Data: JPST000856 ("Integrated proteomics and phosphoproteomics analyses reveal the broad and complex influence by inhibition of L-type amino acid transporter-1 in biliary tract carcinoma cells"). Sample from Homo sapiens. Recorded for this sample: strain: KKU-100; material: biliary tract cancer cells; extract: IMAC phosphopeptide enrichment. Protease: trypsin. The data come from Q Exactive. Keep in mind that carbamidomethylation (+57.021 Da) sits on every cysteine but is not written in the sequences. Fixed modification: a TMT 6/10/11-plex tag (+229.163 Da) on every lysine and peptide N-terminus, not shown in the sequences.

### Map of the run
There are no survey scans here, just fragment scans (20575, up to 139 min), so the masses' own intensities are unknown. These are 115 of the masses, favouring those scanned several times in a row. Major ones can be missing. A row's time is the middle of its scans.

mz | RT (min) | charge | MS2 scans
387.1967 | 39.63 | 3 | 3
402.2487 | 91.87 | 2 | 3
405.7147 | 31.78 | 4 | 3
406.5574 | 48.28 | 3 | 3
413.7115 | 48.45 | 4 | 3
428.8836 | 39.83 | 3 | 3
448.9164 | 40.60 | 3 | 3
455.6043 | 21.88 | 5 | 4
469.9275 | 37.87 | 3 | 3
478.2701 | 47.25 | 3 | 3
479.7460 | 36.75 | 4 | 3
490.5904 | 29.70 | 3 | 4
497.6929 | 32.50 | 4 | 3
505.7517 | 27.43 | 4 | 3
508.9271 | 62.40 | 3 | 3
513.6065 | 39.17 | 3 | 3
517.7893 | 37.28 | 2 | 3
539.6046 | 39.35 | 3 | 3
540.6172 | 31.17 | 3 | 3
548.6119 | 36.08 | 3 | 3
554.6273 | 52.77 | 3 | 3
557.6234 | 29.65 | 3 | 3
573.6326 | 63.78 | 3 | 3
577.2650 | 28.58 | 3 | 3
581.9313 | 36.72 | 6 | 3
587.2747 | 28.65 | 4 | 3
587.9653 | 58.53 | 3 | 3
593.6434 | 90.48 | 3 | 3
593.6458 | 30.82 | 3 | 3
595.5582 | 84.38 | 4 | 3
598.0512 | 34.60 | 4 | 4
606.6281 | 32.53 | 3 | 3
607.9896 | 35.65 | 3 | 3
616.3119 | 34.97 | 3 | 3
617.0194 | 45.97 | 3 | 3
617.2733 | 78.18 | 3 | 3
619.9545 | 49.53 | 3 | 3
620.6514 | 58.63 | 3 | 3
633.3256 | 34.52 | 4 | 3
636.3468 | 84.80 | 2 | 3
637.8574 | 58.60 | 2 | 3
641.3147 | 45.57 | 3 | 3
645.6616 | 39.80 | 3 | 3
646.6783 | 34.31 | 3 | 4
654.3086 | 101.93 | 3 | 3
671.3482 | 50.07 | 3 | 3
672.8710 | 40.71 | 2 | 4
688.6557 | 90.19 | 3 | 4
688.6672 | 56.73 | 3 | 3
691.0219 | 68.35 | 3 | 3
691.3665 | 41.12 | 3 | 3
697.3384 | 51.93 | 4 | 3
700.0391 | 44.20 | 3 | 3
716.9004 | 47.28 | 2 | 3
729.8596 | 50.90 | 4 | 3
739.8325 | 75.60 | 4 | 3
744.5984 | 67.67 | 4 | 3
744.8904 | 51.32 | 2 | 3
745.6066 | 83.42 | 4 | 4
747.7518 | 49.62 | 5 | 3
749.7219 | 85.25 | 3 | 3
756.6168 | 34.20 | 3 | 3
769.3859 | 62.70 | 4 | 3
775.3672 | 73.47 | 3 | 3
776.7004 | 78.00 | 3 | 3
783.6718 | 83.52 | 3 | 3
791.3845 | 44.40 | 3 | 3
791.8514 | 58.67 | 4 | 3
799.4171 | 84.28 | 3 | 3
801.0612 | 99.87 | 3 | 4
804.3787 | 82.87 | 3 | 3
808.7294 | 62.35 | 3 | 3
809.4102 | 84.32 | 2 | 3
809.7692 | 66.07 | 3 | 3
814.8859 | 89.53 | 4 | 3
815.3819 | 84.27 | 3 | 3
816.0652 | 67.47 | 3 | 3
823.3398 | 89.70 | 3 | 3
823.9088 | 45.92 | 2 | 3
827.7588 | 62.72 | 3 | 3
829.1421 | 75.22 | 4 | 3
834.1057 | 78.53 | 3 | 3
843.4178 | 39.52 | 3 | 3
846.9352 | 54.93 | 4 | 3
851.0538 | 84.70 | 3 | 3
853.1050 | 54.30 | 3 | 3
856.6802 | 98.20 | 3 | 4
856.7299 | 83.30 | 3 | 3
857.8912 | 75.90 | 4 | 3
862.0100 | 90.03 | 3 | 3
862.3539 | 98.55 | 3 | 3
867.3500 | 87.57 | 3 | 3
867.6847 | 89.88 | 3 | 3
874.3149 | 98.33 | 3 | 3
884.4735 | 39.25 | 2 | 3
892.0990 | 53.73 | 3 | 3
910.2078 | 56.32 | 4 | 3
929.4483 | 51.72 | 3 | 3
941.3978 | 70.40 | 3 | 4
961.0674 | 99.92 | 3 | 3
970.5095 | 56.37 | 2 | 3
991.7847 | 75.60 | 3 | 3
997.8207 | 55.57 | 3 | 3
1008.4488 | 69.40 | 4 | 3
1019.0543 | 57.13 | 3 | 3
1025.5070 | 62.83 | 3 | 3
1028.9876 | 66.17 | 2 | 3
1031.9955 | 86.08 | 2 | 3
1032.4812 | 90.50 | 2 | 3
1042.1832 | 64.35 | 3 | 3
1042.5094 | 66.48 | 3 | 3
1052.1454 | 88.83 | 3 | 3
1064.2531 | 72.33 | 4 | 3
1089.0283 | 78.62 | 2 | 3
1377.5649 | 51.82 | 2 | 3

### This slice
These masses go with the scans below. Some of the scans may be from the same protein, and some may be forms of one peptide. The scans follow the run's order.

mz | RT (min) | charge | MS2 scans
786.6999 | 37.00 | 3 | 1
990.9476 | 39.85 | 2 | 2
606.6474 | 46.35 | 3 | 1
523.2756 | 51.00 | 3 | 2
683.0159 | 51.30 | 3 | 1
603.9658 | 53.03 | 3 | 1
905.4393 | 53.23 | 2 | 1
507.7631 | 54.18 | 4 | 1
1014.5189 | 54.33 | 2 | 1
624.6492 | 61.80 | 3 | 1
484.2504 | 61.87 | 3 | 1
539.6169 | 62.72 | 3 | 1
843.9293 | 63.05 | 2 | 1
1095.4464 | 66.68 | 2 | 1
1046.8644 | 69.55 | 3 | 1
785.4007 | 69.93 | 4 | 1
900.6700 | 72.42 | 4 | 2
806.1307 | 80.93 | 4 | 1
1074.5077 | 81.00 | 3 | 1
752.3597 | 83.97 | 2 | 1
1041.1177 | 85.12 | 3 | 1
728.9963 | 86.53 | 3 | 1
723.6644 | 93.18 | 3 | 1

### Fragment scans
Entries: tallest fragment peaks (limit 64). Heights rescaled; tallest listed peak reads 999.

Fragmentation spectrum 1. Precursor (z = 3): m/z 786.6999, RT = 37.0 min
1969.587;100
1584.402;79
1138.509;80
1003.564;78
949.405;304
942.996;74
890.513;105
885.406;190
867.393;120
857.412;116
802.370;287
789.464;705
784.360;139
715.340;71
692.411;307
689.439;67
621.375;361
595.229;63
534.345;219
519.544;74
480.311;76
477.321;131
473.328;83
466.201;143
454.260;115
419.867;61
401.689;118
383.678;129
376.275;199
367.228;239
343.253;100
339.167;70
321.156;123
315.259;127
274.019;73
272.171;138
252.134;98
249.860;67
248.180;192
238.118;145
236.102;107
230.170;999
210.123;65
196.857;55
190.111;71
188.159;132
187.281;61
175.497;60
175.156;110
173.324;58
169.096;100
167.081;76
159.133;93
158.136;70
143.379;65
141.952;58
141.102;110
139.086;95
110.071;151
Fragment ions:
ion	m/z
y1 +K	376.275
y2 +T	477.321
y3 +G	534.345
y4 +S	621.375
y5 +A	692.411
y6 +P	789.464
y7 +T	890.513
b1 +H	367.228
b2 +S	454.260
b4 +CT	715.340
b5 +S	802.370
b5++	401.689
b6 +M(ox)	949.405
b5-H2O	784.360
b6-CH4SO	885.406
b6-H2O++	466.201
int PA-CO	141.102
int PA	169.096
immonium H	110.071
whole tag	230.170
Proposed peptides:
#1 HSCTSM(ox)PSS(ph)PATPASGTK 0.75
#2 HSCTSM(ox)PS(ph)SPATPASGTK 0.20
The site of the modification is ambiguous.
Source protein: Microtubule-actin cross-linking factor 1, isoforms 1/2/3/4/5 (MACF1, Q9UPN3)

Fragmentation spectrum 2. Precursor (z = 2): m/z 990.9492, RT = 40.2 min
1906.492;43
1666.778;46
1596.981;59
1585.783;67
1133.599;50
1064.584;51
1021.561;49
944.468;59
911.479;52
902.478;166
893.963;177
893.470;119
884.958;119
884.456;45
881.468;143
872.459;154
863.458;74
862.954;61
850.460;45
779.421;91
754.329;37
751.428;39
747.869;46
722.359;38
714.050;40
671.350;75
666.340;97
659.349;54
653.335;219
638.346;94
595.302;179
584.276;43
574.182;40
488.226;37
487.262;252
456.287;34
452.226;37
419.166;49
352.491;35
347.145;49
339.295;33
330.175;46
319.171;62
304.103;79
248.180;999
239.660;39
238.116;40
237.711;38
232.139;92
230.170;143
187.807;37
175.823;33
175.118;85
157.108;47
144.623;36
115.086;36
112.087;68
Fragment ions: -
Proposed peptides: no peptide assigned

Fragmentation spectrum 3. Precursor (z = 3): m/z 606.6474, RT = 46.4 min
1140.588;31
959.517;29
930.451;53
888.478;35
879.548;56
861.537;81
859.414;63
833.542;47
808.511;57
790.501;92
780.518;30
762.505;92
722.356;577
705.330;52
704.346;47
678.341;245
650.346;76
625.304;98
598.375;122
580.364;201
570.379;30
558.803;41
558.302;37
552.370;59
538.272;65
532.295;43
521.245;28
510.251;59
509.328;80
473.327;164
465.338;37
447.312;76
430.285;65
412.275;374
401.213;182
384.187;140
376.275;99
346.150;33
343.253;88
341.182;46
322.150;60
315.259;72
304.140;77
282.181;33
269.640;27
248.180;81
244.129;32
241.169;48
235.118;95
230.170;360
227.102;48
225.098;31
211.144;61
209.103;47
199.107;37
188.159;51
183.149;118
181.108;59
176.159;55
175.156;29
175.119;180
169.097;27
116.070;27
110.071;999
Fragment ions:
ion	m/z
y1 +R	175.119
y3 +PE	401.213
y4 +H	538.272
y4++	269.640
y5 +S	625.304
y6 +P	722.356
y7 +H	859.414
y8 +A	930.451
y10 +PL	1140.588
b1 +L	343.253
b2 +S(ph)	510.251
b4 +PA	678.341
b6 +PL	888.478
b7 +A	959.517
y3-NH3	384.187
y4-NH3	521.245
y6-H2O	704.346
y6-NH3	705.330
b2-H3PO4	412.275
b3-H3PO4	509.328
b4-H3PO4	580.364
b6-H3PO4	790.501
b7-H3PO4	861.537
a1	315.259
a4	650.346
int PA	169.097
int AH-CO	181.108
int PL-CO	183.149
int PE-CO	199.107
int AH	209.103
int PL	211.144
int SH	225.098
int PE	227.102
int HP	235.118
int APL	282.181
int HPS-H2O	304.140
int HPS	322.150
immonium H	110.071
whole tag	230.170
Proposed peptides:
#1 LS(ph)PAPLAHPSHPER 0.99
Source protein: Transmembrane protein 131 (TMEM131, Q92545)

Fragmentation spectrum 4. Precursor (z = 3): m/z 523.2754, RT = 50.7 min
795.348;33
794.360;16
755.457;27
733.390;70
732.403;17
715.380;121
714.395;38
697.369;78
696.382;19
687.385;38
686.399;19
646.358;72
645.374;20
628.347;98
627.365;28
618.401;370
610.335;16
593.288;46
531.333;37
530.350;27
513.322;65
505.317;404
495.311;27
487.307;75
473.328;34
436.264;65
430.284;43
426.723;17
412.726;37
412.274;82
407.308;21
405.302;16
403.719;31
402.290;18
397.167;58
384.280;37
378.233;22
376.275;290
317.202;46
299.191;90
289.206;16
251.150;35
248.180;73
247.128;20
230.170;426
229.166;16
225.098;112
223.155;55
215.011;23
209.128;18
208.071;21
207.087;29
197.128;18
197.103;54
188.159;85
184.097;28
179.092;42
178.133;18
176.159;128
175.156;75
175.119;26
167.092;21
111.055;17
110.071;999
Fragment ions: -
Proposed peptides: unassigned

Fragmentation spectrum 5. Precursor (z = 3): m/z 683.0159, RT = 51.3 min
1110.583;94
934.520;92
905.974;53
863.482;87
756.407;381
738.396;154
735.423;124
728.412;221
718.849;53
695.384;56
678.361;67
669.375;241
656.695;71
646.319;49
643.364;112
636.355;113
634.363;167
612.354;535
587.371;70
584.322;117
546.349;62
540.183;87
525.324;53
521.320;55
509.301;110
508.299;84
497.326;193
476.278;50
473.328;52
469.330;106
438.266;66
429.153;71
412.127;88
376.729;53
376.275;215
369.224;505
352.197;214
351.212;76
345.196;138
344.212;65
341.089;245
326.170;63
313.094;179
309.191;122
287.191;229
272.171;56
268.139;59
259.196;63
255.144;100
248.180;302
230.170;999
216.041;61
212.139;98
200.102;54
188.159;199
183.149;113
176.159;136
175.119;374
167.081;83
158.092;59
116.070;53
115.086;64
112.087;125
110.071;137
Fragment ions:
ion	m/z
y1 +R	175.119
y2 +P	272.171
y3 +P	369.224
y4 +R	525.324
y6++ +VQ	376.729
y8++ +AQ	476.278
y10++ +PY(ph)	646.319
b1 +G	287.191
b3 +PL	497.326
b4 +D	612.354
b5 +G	669.375
b6 +S	756.407
y1-NH3	158.092
y2-NH3	255.144
y3-H2O	351.212
y3-NH3	352.197
y4-NH3	508.299
y5-NH3	636.355
y6-NH3	735.423
y7-NH3	863.482
y8-NH3	934.520
b6-H2O	738.396
a1	259.196
a3	469.330
a6	728.412
int AQ	200.102
int PY(ph)-CO	313.094
int PLD	326.170
int PY(ph)	341.089
int PY(ph)A	412.127
int PY(ph)AQ	540.183
immonium R-NH3	112.087
immonium Y(ph)	216.041
whole tag	230.170
Proposed peptides:
#1 GPLDGSPY(ph)AQVQRPPR 0.85
#2 GPLDGS(ph)PYAQVQRPPR 0.15
The site of the modification is ambiguous.
Source protein: Tensin-2 (TNS2, Q63HR2)

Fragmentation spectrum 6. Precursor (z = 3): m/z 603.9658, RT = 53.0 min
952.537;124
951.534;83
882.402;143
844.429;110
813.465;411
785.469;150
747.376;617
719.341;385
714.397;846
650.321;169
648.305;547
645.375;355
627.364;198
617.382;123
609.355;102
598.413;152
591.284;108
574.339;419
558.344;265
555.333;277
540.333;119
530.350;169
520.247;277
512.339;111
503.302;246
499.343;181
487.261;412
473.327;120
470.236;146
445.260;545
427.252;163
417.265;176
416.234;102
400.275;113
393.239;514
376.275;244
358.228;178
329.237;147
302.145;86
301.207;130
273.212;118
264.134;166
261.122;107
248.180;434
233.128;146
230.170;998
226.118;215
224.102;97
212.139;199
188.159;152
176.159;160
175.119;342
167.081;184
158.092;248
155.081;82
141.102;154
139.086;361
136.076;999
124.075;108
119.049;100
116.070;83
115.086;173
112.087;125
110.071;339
Fragment ions:
ion	m/z
y1 +R	175.119
y4 +PQS	487.261
y5 +Y	650.321
y6 +P	747.376
y7 +P	844.429
b1 +A	301.207
b2 +G	358.228
b3 +S	445.260
b4 +I	558.344
b5 +S	645.375
y1-NH3	158.092
y4-NH3	470.236
b3-H2O	427.252
b4-H2O	540.333
b5-H2O	627.364
a1	273.212
a3	417.265
a4	530.350
a5	617.382
immonium R-NH3	112.087
immonium Y	136.076
whole tag	230.170
Proposed peptides:
#1 AGSISPGS(ph)PPYPQSR 0.90
Source protein: Tensin-2 (TNS2, Q63HR2)

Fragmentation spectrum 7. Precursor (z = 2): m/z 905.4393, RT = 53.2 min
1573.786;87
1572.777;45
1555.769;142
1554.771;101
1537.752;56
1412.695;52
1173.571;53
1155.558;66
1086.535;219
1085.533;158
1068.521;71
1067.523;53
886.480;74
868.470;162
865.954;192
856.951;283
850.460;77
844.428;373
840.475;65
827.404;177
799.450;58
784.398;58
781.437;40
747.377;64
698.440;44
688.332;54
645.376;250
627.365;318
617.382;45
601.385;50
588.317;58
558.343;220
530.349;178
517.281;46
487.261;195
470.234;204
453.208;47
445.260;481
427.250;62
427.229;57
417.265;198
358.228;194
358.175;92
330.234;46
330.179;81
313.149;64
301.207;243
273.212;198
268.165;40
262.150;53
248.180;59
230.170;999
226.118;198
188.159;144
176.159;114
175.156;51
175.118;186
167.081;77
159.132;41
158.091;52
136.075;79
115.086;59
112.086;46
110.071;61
The same neutral mass as scan 6, in a different charge state and at about the same time. Recurring here: scan 6's b2, b3, b4, b5, y1, y4, y6 and y7.
Fragment ions:
ion	m/z
y1 +R	175.118
y2 +S	262.150
y4 +PQ	487.261
y6 +PY	747.377
y7 +P	844.428
b1 +A	301.207
b2 +G	358.228
b3 +S	445.260
b4 +I	558.343
b5 +S	645.376
b7 +PG	799.450
y1-NH3	158.091
y4-NH3	470.234
y7-NH3	827.404
y10-H3PO4	1067.523
b3-H2O	427.250
b5-H2O	627.365
b7-H2O	781.437
b8-H3PO4	868.470
a1	273.212
a2	330.234
a3	417.265
a4	530.349
a5	617.382
int PQ	226.118
int PQS	313.149
int PPY	358.175
immonium R-NH3	112.086
immonium Y	136.075
whole tag	230.170
Proposed peptides:
#1 AGSISPGS(ph)PPYPQSR 0.85
#2 AGSIS(ph)PGSPPYPQSR 0.15
The site of the modification is ambiguous.
Source protein: Tensin-2 (TNS2, Q63HR2)

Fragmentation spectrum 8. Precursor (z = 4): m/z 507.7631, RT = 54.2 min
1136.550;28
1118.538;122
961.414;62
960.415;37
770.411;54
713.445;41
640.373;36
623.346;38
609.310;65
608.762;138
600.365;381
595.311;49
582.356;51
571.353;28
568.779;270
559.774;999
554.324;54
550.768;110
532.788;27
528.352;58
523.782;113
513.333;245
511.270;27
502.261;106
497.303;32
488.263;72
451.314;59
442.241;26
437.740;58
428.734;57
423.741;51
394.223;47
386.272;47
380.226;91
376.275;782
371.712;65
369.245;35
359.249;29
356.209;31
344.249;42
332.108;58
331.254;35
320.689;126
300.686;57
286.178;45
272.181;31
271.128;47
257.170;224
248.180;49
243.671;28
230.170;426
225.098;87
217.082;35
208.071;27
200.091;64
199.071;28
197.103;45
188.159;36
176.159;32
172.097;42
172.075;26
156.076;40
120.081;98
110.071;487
Fragment ions:
ion	m/z
y1 +K	376.275
y2 +H	513.333
y2++	257.170
y3 +S	600.365
y3++	300.686
y4 +I	713.445
b1 +R	386.272
b3 +QG	571.353
b3++	286.178
b8++	608.762
y1-NH3	359.249
y3-H2O	582.356
b2-NH3	497.303
b3-NH3	554.324
b4-H3PO4	640.373
b4-H3PO4++	320.689
b5-H3PO4++	394.223
b6-H3PO4++	437.740
b7-H3PO4++	502.261
b8-H3PO4	1118.538
b8-H3PO4++	559.774
b9-H3PO4++	609.310
int SH-CO	197.103
int SE-H2O	199.071
int SE	217.082
int SH	225.098
int SED	332.108
immonium H	110.071
immonium F	120.081
whole tag	230.170
Proposed peptides:
#1 RQGS(ph)FSEDVISHK 0.99
Source protein: Microtubule-actin cross-linking factor 1, isoforms 1/2/3/4/5 (MACF1, Q9UPN3)

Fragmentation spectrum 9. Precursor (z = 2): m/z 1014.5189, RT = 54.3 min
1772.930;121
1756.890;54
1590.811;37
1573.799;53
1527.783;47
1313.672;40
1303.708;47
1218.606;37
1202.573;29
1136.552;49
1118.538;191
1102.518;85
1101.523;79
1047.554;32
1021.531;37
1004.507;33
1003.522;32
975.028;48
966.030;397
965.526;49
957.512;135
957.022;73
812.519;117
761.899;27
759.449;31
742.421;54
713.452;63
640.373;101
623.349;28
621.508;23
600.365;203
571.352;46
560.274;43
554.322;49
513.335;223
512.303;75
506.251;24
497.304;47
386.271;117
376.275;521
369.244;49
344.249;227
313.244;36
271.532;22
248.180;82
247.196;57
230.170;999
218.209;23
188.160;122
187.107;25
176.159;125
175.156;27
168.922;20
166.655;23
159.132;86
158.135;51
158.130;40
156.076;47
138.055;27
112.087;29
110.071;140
The same neutral mass as scan 8, in a different charge state and at about the same time. The peaks in common include that scan's b1, b3, y1, y2, y3 and y4.
Fragment ions:
ion	m/z
y1 +K	376.275
y2 +H	513.335
y3 +S	600.365
y4 +I	713.452
y5 +V	812.519
b1 +R	386.271
b3 +QG	571.352
b2-NH3	497.304
b3-NH3	554.322
b4-H3PO4	640.373
b7-H3PO4	1003.522
b8-H3PO4	1118.538
parent-H3PO4++	965.526
immonium H	110.071
immonium R-NH3	112.087
whole tag	230.170
Proposed peptides:
#1 RQGS(ph)FSEDVISHK 0.65
#2 RQGSFS(ph)EDVISHK 0.35
The site of the modification is ambiguous.
Source protein: Microtubule-actin cross-linking factor 1, isoforms 1/2/3/4/5 (MACF1, Q9UPN3)

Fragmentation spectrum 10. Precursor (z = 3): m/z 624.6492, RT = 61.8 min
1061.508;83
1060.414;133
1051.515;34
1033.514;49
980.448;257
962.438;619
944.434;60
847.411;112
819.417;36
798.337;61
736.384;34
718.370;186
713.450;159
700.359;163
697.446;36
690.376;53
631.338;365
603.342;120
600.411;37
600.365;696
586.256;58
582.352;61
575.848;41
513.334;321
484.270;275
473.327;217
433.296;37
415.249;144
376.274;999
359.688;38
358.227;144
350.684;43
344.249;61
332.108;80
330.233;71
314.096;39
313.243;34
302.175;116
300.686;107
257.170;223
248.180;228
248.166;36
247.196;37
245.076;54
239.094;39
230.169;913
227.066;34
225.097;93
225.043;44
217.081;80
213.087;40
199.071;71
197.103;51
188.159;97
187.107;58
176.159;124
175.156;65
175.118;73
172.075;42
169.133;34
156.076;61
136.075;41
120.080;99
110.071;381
Against scan 8, this peptide measures about 156.10 Da lighter. Shared peaks include that scan's y1, y2, y2++, y3, y3++ and y4. Moved by the same mass: that scan's b3 to 415.249 (b2 here).
Fragment ions:
ion	m/z
y1 +K	376.274
y2 +H	513.334
y2++	257.170
y3 +S	600.365
y3++	300.686
y4 +I	713.450
b1 +Q	358.227
b2 +G	415.249
b7	1060.414
y3-H2O	582.352
b3-H3PO4	484.270
b4-H3PO4	631.338
b5-H3PO4	718.370
b5-H2O	798.337
b6-H3PO4	847.411
b7-H3PO4	962.438
b8-H3PO4	1061.508
a1	330.233
int SH-CO	197.103
int SE-H2O	199.071
int SE	217.081
int SH	225.097
int ED-H2O	227.066
int ED	245.076
int SED-H2O	314.096
int SED	332.108
immonium H	110.071
immonium F	120.080
whole tag	230.169
Proposed peptides:
#1 QGS(ph)FSEDVISHK 0.98
Source protein: Microtubule-actin cross-linking factor 1, isoforms 1/2/3/4/5 (MACF1, Q9UPN3)

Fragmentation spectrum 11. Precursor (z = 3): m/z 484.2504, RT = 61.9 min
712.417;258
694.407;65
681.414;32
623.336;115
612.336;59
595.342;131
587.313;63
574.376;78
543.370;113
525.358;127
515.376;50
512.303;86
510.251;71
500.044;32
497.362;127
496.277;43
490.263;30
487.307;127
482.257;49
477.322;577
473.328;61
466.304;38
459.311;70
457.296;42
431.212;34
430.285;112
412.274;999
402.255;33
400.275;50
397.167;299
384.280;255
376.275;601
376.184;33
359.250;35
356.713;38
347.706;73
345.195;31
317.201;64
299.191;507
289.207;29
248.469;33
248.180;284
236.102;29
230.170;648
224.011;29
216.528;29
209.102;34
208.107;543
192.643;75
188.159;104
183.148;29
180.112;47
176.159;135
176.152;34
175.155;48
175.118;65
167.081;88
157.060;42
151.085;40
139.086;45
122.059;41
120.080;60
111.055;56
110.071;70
Fragment ions:
ion	m/z
y1 +K	376.275
y2 +T	477.322
y3 +P	574.376
b1 +S(ph)	397.167
b2 +L	510.251
b3 +L	623.336
y1-NH3	359.250
y2-H2O	459.311
b2-H3PO4	412.274
b3-H3PO4	525.358
a2	482.257
a3	595.342
whole tag	230.170
Proposed peptides:
#1 S(ph)LLSS(ph)PTK 0.70
#2 S(ph)LLS(ph)SPTK 0.25
The site of the modification is ambiguous.
Source protein: A-kinase anchor protein 1, mitochondrial (AKAP1, Q92667)

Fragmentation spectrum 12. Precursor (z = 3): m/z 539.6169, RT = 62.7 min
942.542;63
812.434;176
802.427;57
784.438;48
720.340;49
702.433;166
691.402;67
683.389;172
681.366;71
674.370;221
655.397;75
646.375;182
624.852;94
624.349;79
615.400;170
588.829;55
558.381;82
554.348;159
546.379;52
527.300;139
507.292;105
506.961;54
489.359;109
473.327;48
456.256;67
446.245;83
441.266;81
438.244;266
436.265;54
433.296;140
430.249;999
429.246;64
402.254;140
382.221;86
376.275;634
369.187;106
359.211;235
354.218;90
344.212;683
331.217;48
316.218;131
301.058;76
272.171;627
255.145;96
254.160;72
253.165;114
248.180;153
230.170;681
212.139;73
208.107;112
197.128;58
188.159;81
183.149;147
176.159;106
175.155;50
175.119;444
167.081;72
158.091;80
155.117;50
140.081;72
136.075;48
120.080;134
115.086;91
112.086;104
Fragment ions:
ion	m/z
y1 +R	175.119
y2 +P	272.171
b1 +N	344.212
b2 +P	441.266
b3 +L	554.348
b4 +E	683.389
b5 +E	812.434
y1-NH3	158.091
y2-H2O	254.160
y2-NH3	255.145
y4-H3PO4	438.244
y6-H3PO4++	354.218
b9-H3PO4++	624.349
a1	316.218
a4	655.397
a5	784.438
parent-H3PO4+++	506.961
immonium R-NH3	112.086
whole tag	230.170
b9-H3PO4++ 13C	624.852
Proposed peptides:
#1 NPLEELRPS(ph)PR 0.99
Source protein: Tastin (TROAP, Q12815)

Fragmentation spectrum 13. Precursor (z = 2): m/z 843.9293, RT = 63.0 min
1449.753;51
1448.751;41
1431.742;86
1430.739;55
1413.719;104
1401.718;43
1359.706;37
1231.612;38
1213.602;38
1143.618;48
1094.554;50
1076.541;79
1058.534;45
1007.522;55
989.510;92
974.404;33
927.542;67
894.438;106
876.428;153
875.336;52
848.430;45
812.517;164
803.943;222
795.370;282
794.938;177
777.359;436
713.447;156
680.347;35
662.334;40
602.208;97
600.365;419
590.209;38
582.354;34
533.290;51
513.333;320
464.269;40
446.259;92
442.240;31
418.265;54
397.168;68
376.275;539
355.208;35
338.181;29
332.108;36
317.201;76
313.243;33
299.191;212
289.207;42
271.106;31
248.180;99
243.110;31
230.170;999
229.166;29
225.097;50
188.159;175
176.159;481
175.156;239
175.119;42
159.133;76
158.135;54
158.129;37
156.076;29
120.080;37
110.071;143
Compared with scan 10, the neutral mass is about 185.08 Da lighter. The peaks in common include scan 10's y1, y2, y3 and y4. Shifted by that mass: that scan's b7 to 875.336 (b5 here).
Fragment ions:
ion	m/z
y1 +K	376.275
y2 +H	513.333
y3 +S	600.365
y4 +I	713.447
y5 +V	812.517
y6 +D	927.542
y8 +SE	1143.618
b1 +S(ph)	397.168
b5	875.336
b6 +V	974.404
y3-H2O	582.354
b2-H3PO4	446.259
b3-H3PO4	533.290
b4-H3PO4	662.334
b5-H3PO4	777.359
b6-H3PO4	876.428
b7-H3PO4	989.510
b8-H3PO4	1076.541
b9-H3PO4	1213.602
parent-H3PO4++	794.938
int SH	225.097
int SED	332.108
int ISH	338.181
immonium H	110.071
immonium F	120.080
whole tag	230.170
Proposed peptides:
#1 S(ph)FSEDVISHK 0.85
#2 SFS(ph)EDVISHK 0.15
The site of the modification is ambiguous.
Source protein: Microtubule-actin cross-linking factor 1, isoforms 1/2/3/4/5 (MACF1, Q9UPN3) (or a close relative)

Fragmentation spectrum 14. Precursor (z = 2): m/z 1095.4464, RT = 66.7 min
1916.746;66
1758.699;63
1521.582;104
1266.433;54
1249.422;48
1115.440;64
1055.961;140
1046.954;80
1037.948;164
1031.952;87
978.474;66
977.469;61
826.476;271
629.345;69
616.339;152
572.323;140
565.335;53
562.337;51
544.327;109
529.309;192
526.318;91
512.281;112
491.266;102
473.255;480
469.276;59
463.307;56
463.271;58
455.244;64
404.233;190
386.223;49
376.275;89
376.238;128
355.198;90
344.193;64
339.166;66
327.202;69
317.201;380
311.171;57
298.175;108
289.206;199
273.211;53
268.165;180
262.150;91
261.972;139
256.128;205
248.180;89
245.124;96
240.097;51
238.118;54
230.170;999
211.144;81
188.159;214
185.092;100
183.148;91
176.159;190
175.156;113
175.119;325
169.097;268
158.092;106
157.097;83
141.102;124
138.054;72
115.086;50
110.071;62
Fragment ions: -
Proposed peptides: none found

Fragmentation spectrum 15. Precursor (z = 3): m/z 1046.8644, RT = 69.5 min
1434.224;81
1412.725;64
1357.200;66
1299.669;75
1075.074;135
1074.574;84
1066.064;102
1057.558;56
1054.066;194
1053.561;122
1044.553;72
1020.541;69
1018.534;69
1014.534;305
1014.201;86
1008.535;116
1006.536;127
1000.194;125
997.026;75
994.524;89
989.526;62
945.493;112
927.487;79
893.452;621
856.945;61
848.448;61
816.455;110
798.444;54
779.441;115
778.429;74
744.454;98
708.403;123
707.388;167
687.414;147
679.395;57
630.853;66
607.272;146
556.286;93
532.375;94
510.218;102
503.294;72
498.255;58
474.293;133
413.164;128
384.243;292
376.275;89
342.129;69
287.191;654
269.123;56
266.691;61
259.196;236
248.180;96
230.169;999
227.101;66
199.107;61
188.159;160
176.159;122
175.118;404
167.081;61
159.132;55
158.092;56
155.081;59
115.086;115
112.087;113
Fragment ions:
ion	m/z
y1 +R	175.118
y5	503.294
y7 +LA	687.414
y8 +E	816.455
y9 +E	945.493
y16++	856.945
b1 +G	287.191
b2 +P	384.243
b5 +PPE	707.388
b6 +A	778.429
b7 +D	893.452
b8 +L	1006.536
y1-NH3	158.092
y8-H2O	798.444
y9-H2O	927.487
y20-H3PO4++	1074.574
a1	259.196
a5	679.395
parent-H3PO4+++	1014.201
int PGN	269.123
int PEAD	413.164
int PPEAD	510.218
int PPPEAD	607.272
immonium R-NH3	112.087
whole tag	230.169
y20-H3PO4++ 13C	1075.074
Proposed peptides:
#1 GPPPEADLPRS(ph)PGNLTEREELAGSLAR 0.90
Source protein: Sharpin (SHARPIN, Q9H0F6)

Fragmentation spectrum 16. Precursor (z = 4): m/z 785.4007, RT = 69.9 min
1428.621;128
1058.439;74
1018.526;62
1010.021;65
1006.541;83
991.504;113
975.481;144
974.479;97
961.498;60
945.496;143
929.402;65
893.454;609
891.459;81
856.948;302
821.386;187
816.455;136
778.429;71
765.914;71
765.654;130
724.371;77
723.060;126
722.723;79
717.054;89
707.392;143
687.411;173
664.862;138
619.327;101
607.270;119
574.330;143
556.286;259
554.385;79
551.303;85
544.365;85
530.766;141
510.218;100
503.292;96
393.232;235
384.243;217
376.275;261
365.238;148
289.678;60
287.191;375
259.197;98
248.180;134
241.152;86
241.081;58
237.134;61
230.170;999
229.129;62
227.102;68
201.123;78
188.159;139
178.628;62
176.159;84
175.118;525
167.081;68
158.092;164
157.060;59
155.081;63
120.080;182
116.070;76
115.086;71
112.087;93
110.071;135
The same neutral mass as scan 15, in a different charge state and at about the same time. Recurring here: that scan's b7, b8, y1, y5, y7, y8, y9 and y16++.
Fragment ions:
ion	m/z
y1 +R	175.118
y5	503.292
y6 +A	574.330
y7 +L	687.411
y8 +E	816.455
y9 +E	945.496
y10++ +R	551.303
y16++	856.948
b1 +G	287.191
b2 +P	384.243
b5 +PPE	707.392
b6 +A	778.429
b7 +D	893.454
b8 +L	1006.541
y1-NH3	158.092
y2-NH3	229.129
y17-H3PO4++	891.459
b11-H3PO4++	664.862
a1	259.197
int PPEAD	510.218
int PPPEAD	607.270
immonium R-NH3	112.087
whole tag	230.170
Proposed peptides:
#1 GPPPEADLPRS(ph)PGNLTEREELAGSLAR 0.99
Source protein: Sharpin (SHARPIN, Q9H0F6)

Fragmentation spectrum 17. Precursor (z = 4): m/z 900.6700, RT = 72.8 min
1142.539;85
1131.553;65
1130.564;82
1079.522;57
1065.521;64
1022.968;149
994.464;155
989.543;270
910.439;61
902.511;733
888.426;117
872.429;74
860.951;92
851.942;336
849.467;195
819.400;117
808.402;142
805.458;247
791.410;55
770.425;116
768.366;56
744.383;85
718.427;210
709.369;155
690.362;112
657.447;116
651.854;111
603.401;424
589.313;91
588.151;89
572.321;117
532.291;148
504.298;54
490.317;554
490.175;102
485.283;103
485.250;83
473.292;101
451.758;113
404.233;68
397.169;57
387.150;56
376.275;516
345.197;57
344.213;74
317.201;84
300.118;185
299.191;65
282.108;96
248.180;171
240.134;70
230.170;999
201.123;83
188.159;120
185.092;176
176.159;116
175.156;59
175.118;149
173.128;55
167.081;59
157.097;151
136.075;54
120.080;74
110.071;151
Fragment ions:
ion	m/z
y1 +K	376.275
y2 +N	490.317
y3 +L	603.401
y4 +D	718.427
y5 +S	805.458
y6 +P	902.511
y6++	451.758
y7 +S	989.543
b1 +S	317.201
b2 +S	404.233
b3 +Q	532.291
b4 +G	589.313
b5 +T	690.362
b6 +E	819.400
y2-NH3	473.292
b7-H3PO4	888.426
b9-H3PO4++	651.854
b10-H3PO4++	709.369
a3	504.298
a6	791.410
int SP-CO	157.097
int SP-H2O	167.081
int SL-CO	173.128
int SP	185.092
int SL	201.123
int PSD-H2O	282.108
int PSD	300.118
int EQE	387.150
whole tag	230.170
Proposed peptides:
#1 SSQGTES(ph)GKDS(ph)EQEN(deam)GLGSLSPSDLNK 0.55
#2 SSQGTES(ph)GKDS(ph)EQENGLGSLSPSDLNK as its M+1 isotope 0.15
#3 SSQGTES(ph)GKDSEQENGLGS(ph)LSPSDLNK as its M+1 isotope 0.15
#4 something unlisted 0.15
Source protein: Telomerase-binding protein EST1A (SMG6, Q86US8)

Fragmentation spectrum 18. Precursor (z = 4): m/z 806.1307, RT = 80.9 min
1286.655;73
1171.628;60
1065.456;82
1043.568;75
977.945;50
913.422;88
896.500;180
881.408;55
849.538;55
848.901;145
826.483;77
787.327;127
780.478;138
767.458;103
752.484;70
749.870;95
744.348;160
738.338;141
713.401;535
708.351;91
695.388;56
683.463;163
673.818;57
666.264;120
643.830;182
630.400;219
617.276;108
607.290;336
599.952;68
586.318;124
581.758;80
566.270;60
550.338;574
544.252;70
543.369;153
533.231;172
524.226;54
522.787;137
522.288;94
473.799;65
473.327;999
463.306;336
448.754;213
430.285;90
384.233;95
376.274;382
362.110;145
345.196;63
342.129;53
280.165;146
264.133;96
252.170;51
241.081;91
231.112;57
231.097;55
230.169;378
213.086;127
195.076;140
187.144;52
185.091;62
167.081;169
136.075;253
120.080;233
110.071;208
Fragment ions:
ion	m/z
y1 +K	376.274
y2 +P	473.327
y4 +PL	683.463
y7++ +PPS(ph)	522.787
b1 +D	345.196
b3 +FD	607.290
b4 +H	744.348
b5 +H	881.408
b9++	666.264
b11++ +LE	787.327
y5-H3PO4	752.484
y6-H3PO4	849.538
y7-H3PO4++	473.799
b7-H3PO4	1065.456
b7-H3PO4++	533.231
b8-H3PO4++	581.758
b9-H3PO4++	617.276
b10-H3PO4++	673.818
b11-H3PO4++	738.338
int PPS(ph)	362.110
immonium H	110.071
immonium F	120.080
whole tag	230.169
Proposed peptides:
#1 DFDHHDS(ph)PALEVFTEQPPS(ph)PLPK 0.99
Source protein: Transmembrane protein 131 (TMEM131, Q92545)

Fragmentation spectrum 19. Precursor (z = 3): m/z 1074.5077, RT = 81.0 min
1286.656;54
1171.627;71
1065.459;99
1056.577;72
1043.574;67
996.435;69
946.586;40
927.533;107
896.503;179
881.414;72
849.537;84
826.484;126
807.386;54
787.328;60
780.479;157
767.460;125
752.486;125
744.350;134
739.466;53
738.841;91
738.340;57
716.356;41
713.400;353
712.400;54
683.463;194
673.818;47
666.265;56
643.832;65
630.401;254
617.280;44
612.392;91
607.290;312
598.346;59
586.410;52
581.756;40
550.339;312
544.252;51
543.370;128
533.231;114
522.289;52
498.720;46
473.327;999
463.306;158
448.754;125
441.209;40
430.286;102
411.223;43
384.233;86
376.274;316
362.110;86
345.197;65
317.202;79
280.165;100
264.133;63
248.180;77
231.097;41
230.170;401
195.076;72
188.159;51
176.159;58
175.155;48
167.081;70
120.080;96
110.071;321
The same neutral mass as scan 18, in a different charge state and at about the same time. Shared peaks include that scan's b3, b4, b5, b9++, b11++, y1, y2 and y4.
Fragment ions:
ion	m/z
y1 +K	376.274
y2 +P	473.327
y3 +L	586.410
y4 +P	683.463
b1 +D	345.197
b3 +FD	607.290
b4 +H	744.350
b5 +H	881.414
b5++	441.209
b6 +D	996.435
b6++	498.720
b9++ +S(ph)PA	666.265
b11++ +LE	787.328
y5-H3PO4	752.486
y6-H3PO4	849.537
y7-H3PO4	946.586
b7-H3PO4	1065.459
b7-H3PO4++	533.231
b8-H3PO4++	581.756
b9-H3PO4++	617.280
b10-H3PO4++	673.818
b11-H3PO4++	738.340
a1	317.202
a4	716.356
int TE	231.097
int PPS(ph)	362.110
int PALE	411.223
immonium H	110.071
immonium F	120.080
whole tag	230.170
b11-H3PO4++ 13C	738.841
Proposed peptides:
#1 DFDHHDS(ph)PALEVFTEQPPS(ph)PLPK 0.99
Source protein: Transmembrane protein 131 (TMEM131, Q92545)

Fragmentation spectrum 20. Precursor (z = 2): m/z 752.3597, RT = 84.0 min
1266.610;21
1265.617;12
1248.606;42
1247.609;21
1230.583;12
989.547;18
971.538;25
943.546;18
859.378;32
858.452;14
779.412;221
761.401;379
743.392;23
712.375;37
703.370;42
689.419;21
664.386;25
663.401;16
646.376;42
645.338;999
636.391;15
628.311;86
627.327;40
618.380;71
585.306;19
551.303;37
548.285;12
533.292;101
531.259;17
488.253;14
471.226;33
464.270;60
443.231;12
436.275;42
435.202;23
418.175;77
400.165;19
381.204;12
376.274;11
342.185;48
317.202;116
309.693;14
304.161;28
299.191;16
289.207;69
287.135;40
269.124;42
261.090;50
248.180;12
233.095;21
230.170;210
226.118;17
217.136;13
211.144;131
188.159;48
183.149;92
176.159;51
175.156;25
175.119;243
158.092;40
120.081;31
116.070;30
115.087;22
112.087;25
Fragment ions:
ion	m/z
y1 +R	175.119
y2 +E	304.161
y3 +M	435.202
y4 +L	548.285
y5 +P	645.338
b1 +S	317.202
b2 +F	464.270
b5 +S(ph)LD	859.378
y1-NH3	158.092
y2-NH3	287.135
y3-NH3	418.175
y4-NH3	531.259
y5-H2O	627.327
y5-NH3	628.311
b3-H3PO4	533.292
b4-H3PO4	646.376
b5-H3PO4	761.401
b6-H3PO4	858.452
b7-H3PO4	971.538
a1	289.207
a2	436.275
parent-H3PO4++	703.370
int PL-CO	183.149
int PL	211.144
int ME-CO	233.095
int ME	261.090
int PLM	342.185
int PLME	471.226
immonium R-NH3	112.087
immonium F	120.081
whole tag	230.170
Proposed peptides:
#1 SFS(ph)LDPLMER 0.99
Source protein: Tensin-2 (TNS2, Q63HR2)

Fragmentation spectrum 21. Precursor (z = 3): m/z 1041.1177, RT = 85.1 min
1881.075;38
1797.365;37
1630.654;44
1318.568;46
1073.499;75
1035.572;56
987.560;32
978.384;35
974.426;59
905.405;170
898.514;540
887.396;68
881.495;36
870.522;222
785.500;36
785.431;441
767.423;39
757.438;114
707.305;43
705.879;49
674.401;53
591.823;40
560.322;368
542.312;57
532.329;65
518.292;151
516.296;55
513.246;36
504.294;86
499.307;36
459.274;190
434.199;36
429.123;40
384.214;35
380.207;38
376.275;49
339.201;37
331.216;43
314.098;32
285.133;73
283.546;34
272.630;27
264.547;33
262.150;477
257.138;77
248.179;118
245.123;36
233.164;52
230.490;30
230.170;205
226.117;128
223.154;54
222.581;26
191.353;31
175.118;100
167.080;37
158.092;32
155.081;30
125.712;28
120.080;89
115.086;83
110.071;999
Fragment ions:
ion	m/z
y1 +R	175.118
y2 +S	262.150
y4 +GD	434.199
y6 +SW	707.305
y8 +PT	905.405
b1 +T	331.216
b2 +Q	459.274
b3 +T	560.322
b5 +PQ	785.431
b6 +L	898.514
b7 +H	1035.572
b7++	518.292
b8++ +F	591.823
b10++ +LD	705.879
y1-NH3	158.092
y2-NH3	245.123
y8-H2O	887.396
y9-H3PO4	974.426
y10-H3PO4	1073.499
b3-H2O	542.312
b5-H2O	767.423
b6-NH3	881.495
a3	532.329
a5	757.438
a6	870.522
int PQ	226.117
int HF-CO	257.138
int HF	285.133
int PQL	339.201
int HFLD	513.246
immonium H	110.071
immonium F	120.080
whole tag	230.170
Proposed peptides:
#1 TQTPQLHFLDT(ph)DDEVS(ph)PTSWGDSR 0.99
Source protein: Telomerase-binding protein EST1A (SMG6, Q86US8)

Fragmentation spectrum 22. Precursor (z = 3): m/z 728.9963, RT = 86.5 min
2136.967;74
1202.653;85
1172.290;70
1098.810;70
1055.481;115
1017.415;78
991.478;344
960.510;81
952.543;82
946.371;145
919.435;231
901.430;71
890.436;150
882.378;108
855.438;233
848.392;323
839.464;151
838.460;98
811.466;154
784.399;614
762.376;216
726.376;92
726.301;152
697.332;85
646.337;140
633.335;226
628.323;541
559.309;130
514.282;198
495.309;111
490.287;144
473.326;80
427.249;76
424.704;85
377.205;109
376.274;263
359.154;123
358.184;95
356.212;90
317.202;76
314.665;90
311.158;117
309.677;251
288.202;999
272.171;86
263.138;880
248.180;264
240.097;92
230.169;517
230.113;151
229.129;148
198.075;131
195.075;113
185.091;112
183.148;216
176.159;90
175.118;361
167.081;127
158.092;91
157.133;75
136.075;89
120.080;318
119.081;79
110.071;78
Fragment ions:
ion	m/z
y1 +R	175.118
y2 +L	288.202
y5 +FM(ox)D	697.332
y8 +TQE	1055.481
b1 +M(ox)	377.205
b2 +L	490.287
b6	946.371
b7 +A	1017.415
y1-NH3	158.092
y5-CH4SO	633.335
y6-CH4SO	762.376
y7-CH4SO	890.436
y8-CH4SO	991.478
b3-H3PO4	559.309
b4-H3PO4	646.337
b4-H2O	726.301
b6-H3PO4	848.392
b6-CH4SO	882.378
b7-H3PO4	919.435
int TQE	359.154
immonium F	120.080
whole tag	230.169
Proposed peptides:
#1 M(ox)LS(ph)SSDAITQEFM(ox)DLR 0.80
#2 M(ox)LSS(ph)SDAITQEFM(ox)DLR 0.15
The site of the modification is ambiguous.
Source protein: Microtubule-actin cross-linking factor 1, isoforms 1/2/3/4/5 (MACF1, Q9UPN3)

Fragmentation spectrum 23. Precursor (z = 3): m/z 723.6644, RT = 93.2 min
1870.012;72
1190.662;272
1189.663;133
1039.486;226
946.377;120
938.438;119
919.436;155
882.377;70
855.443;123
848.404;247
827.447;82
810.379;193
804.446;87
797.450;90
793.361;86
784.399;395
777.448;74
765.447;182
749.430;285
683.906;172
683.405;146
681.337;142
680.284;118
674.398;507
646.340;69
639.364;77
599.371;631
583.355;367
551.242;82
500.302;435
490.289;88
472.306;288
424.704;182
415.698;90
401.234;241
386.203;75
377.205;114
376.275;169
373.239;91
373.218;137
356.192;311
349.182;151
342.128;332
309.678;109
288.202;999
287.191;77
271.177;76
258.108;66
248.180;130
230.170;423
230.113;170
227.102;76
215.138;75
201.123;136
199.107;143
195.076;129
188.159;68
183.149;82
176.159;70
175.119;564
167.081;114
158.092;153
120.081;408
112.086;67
Fragment ions:
ion	m/z
y1 +R	175.119
y2 +L	288.202
y5 +FMD	681.337
y6 +E	810.379
y7 +Q	938.438
y8 +T	1039.486
b1 +M(ox)	377.205
b2 +L	490.289
b6	946.377
y1-NH3	158.092
y2-NH3	271.177
y3-NH3	386.203
y6-NH3	793.361
b4-H3PO4	646.340
b6-H3PO4	848.404
b6-CH4SO	882.377
b7-H3PO4	919.436
immonium R-NH3	112.086
immonium F	120.081
whole tag	230.170
Proposed peptides:
#1 M(ox)LS(ph)SSDAITQEFMDLR 0.50
#2 M(ox)LSS(ph)SDAITQEFMDLR 0.35
#3 M(ox)LSSS(ph)DAITQEFMDLR 0.10
The site of the modification is ambiguous.
Source protein: Microtubule-actin cross-linking factor 1, isoforms 1/2/3/4/5 (MACF1, Q9UPN3)

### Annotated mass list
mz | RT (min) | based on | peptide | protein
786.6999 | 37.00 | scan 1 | HSCTSM(ox)PSS(ph)PATPASGTK (site uncertain) | MACF1
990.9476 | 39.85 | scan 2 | not assigned | -
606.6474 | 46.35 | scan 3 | LS(ph)PAPLAHPSHPER | TMEM131
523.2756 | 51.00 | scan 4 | not assigned | -
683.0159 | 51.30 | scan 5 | GPLDGSPY(ph)AQVQRPPR (site uncertain) | TNS2
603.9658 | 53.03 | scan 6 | AGSISPGS(ph)PPYPQSR | TNS2
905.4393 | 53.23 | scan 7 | AGSISPGS(ph)PPYPQSR (site uncertain) | TNS2
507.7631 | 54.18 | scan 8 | RQGS(ph)FSEDVISHK | MACF1
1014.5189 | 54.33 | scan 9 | RQGS(ph)FSEDVISHK (site uncertain) | MACF1
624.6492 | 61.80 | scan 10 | QGS(ph)FSEDVISHK | MACF1
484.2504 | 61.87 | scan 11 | S(ph)LLSS(ph)PTK (site uncertain) | AKAP1
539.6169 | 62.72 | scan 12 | NPLEELRPS(ph)PR | TROAP
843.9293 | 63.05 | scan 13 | S(ph)FSEDVISHK (site uncertain) | MACF1 (or a close relative)
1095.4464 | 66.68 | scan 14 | not assigned | -
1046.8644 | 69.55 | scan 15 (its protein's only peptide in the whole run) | GPPPEADLPRS(ph)PGNLTEREELAGSLAR | SHARPIN (rests on one peptide)
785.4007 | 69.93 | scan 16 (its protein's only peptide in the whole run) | GPPPEADLPRS(ph)PGNLTEREELAGSLAR | SHARPIN (rests on one peptide)
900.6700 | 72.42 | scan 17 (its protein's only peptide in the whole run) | SSQGTES(ph)GKDS(ph)EQEN(deam)GLGSLSPSDLNK (modification uncertain) | SMG6 (rests on one peptide)
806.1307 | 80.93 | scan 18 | DFDHHDS(ph)PALEVFTEQPPS(ph)PLPK | TMEM131
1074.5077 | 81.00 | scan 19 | DFDHHDS(ph)PALEVFTEQPPS(ph)PLPK | TMEM131
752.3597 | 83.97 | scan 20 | SFS(ph)LDPLMER | TNS2
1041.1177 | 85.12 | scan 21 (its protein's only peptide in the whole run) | TQTPQLHFLDT(ph)DDEVS(ph)PTSWGDSR | SMG6 (rests on one peptide)
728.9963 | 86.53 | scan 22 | M(ox)LS(ph)SSDAITQEFM(ox)DLR (site uncertain) | MACF1
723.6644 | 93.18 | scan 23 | M(ox)LS(ph)SSDAITQEFMDLR (site uncertain) | MACF1

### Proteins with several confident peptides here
- Scans 1, 8, 9, 10, 13, 22 and 23: 5 peptides of Microtubule-actin cross-linking factor 1, isoforms 1/2/3/4/5 (MACF1, Q9UPN3). These scans cover residues 1374-1389, 3924-3936 and 7243-7260 of its 7388 residues. 1 of the peptides could also come from a close relative.
- Scans 3, 18 and 19: 2 peptides of Transmembrane protein 131 (TMEM131, Q92545). These scans cover residues 1321-1334 and 1357-1379 of its 1883 residues.
- Scans 5, 6, 7 and 20: 3 peptides of Tensin-2 (TNS2, Q63HR2). These scans cover residues 118-127, 476-491 and 828-842 of its 1409 residues.
- Scans 17 and 21: 2 peptides of Telomerase-binding protein EST1A (SMG6, Q86US8). These scans cover residues 469-492 and 864-890 of its 1419 residues.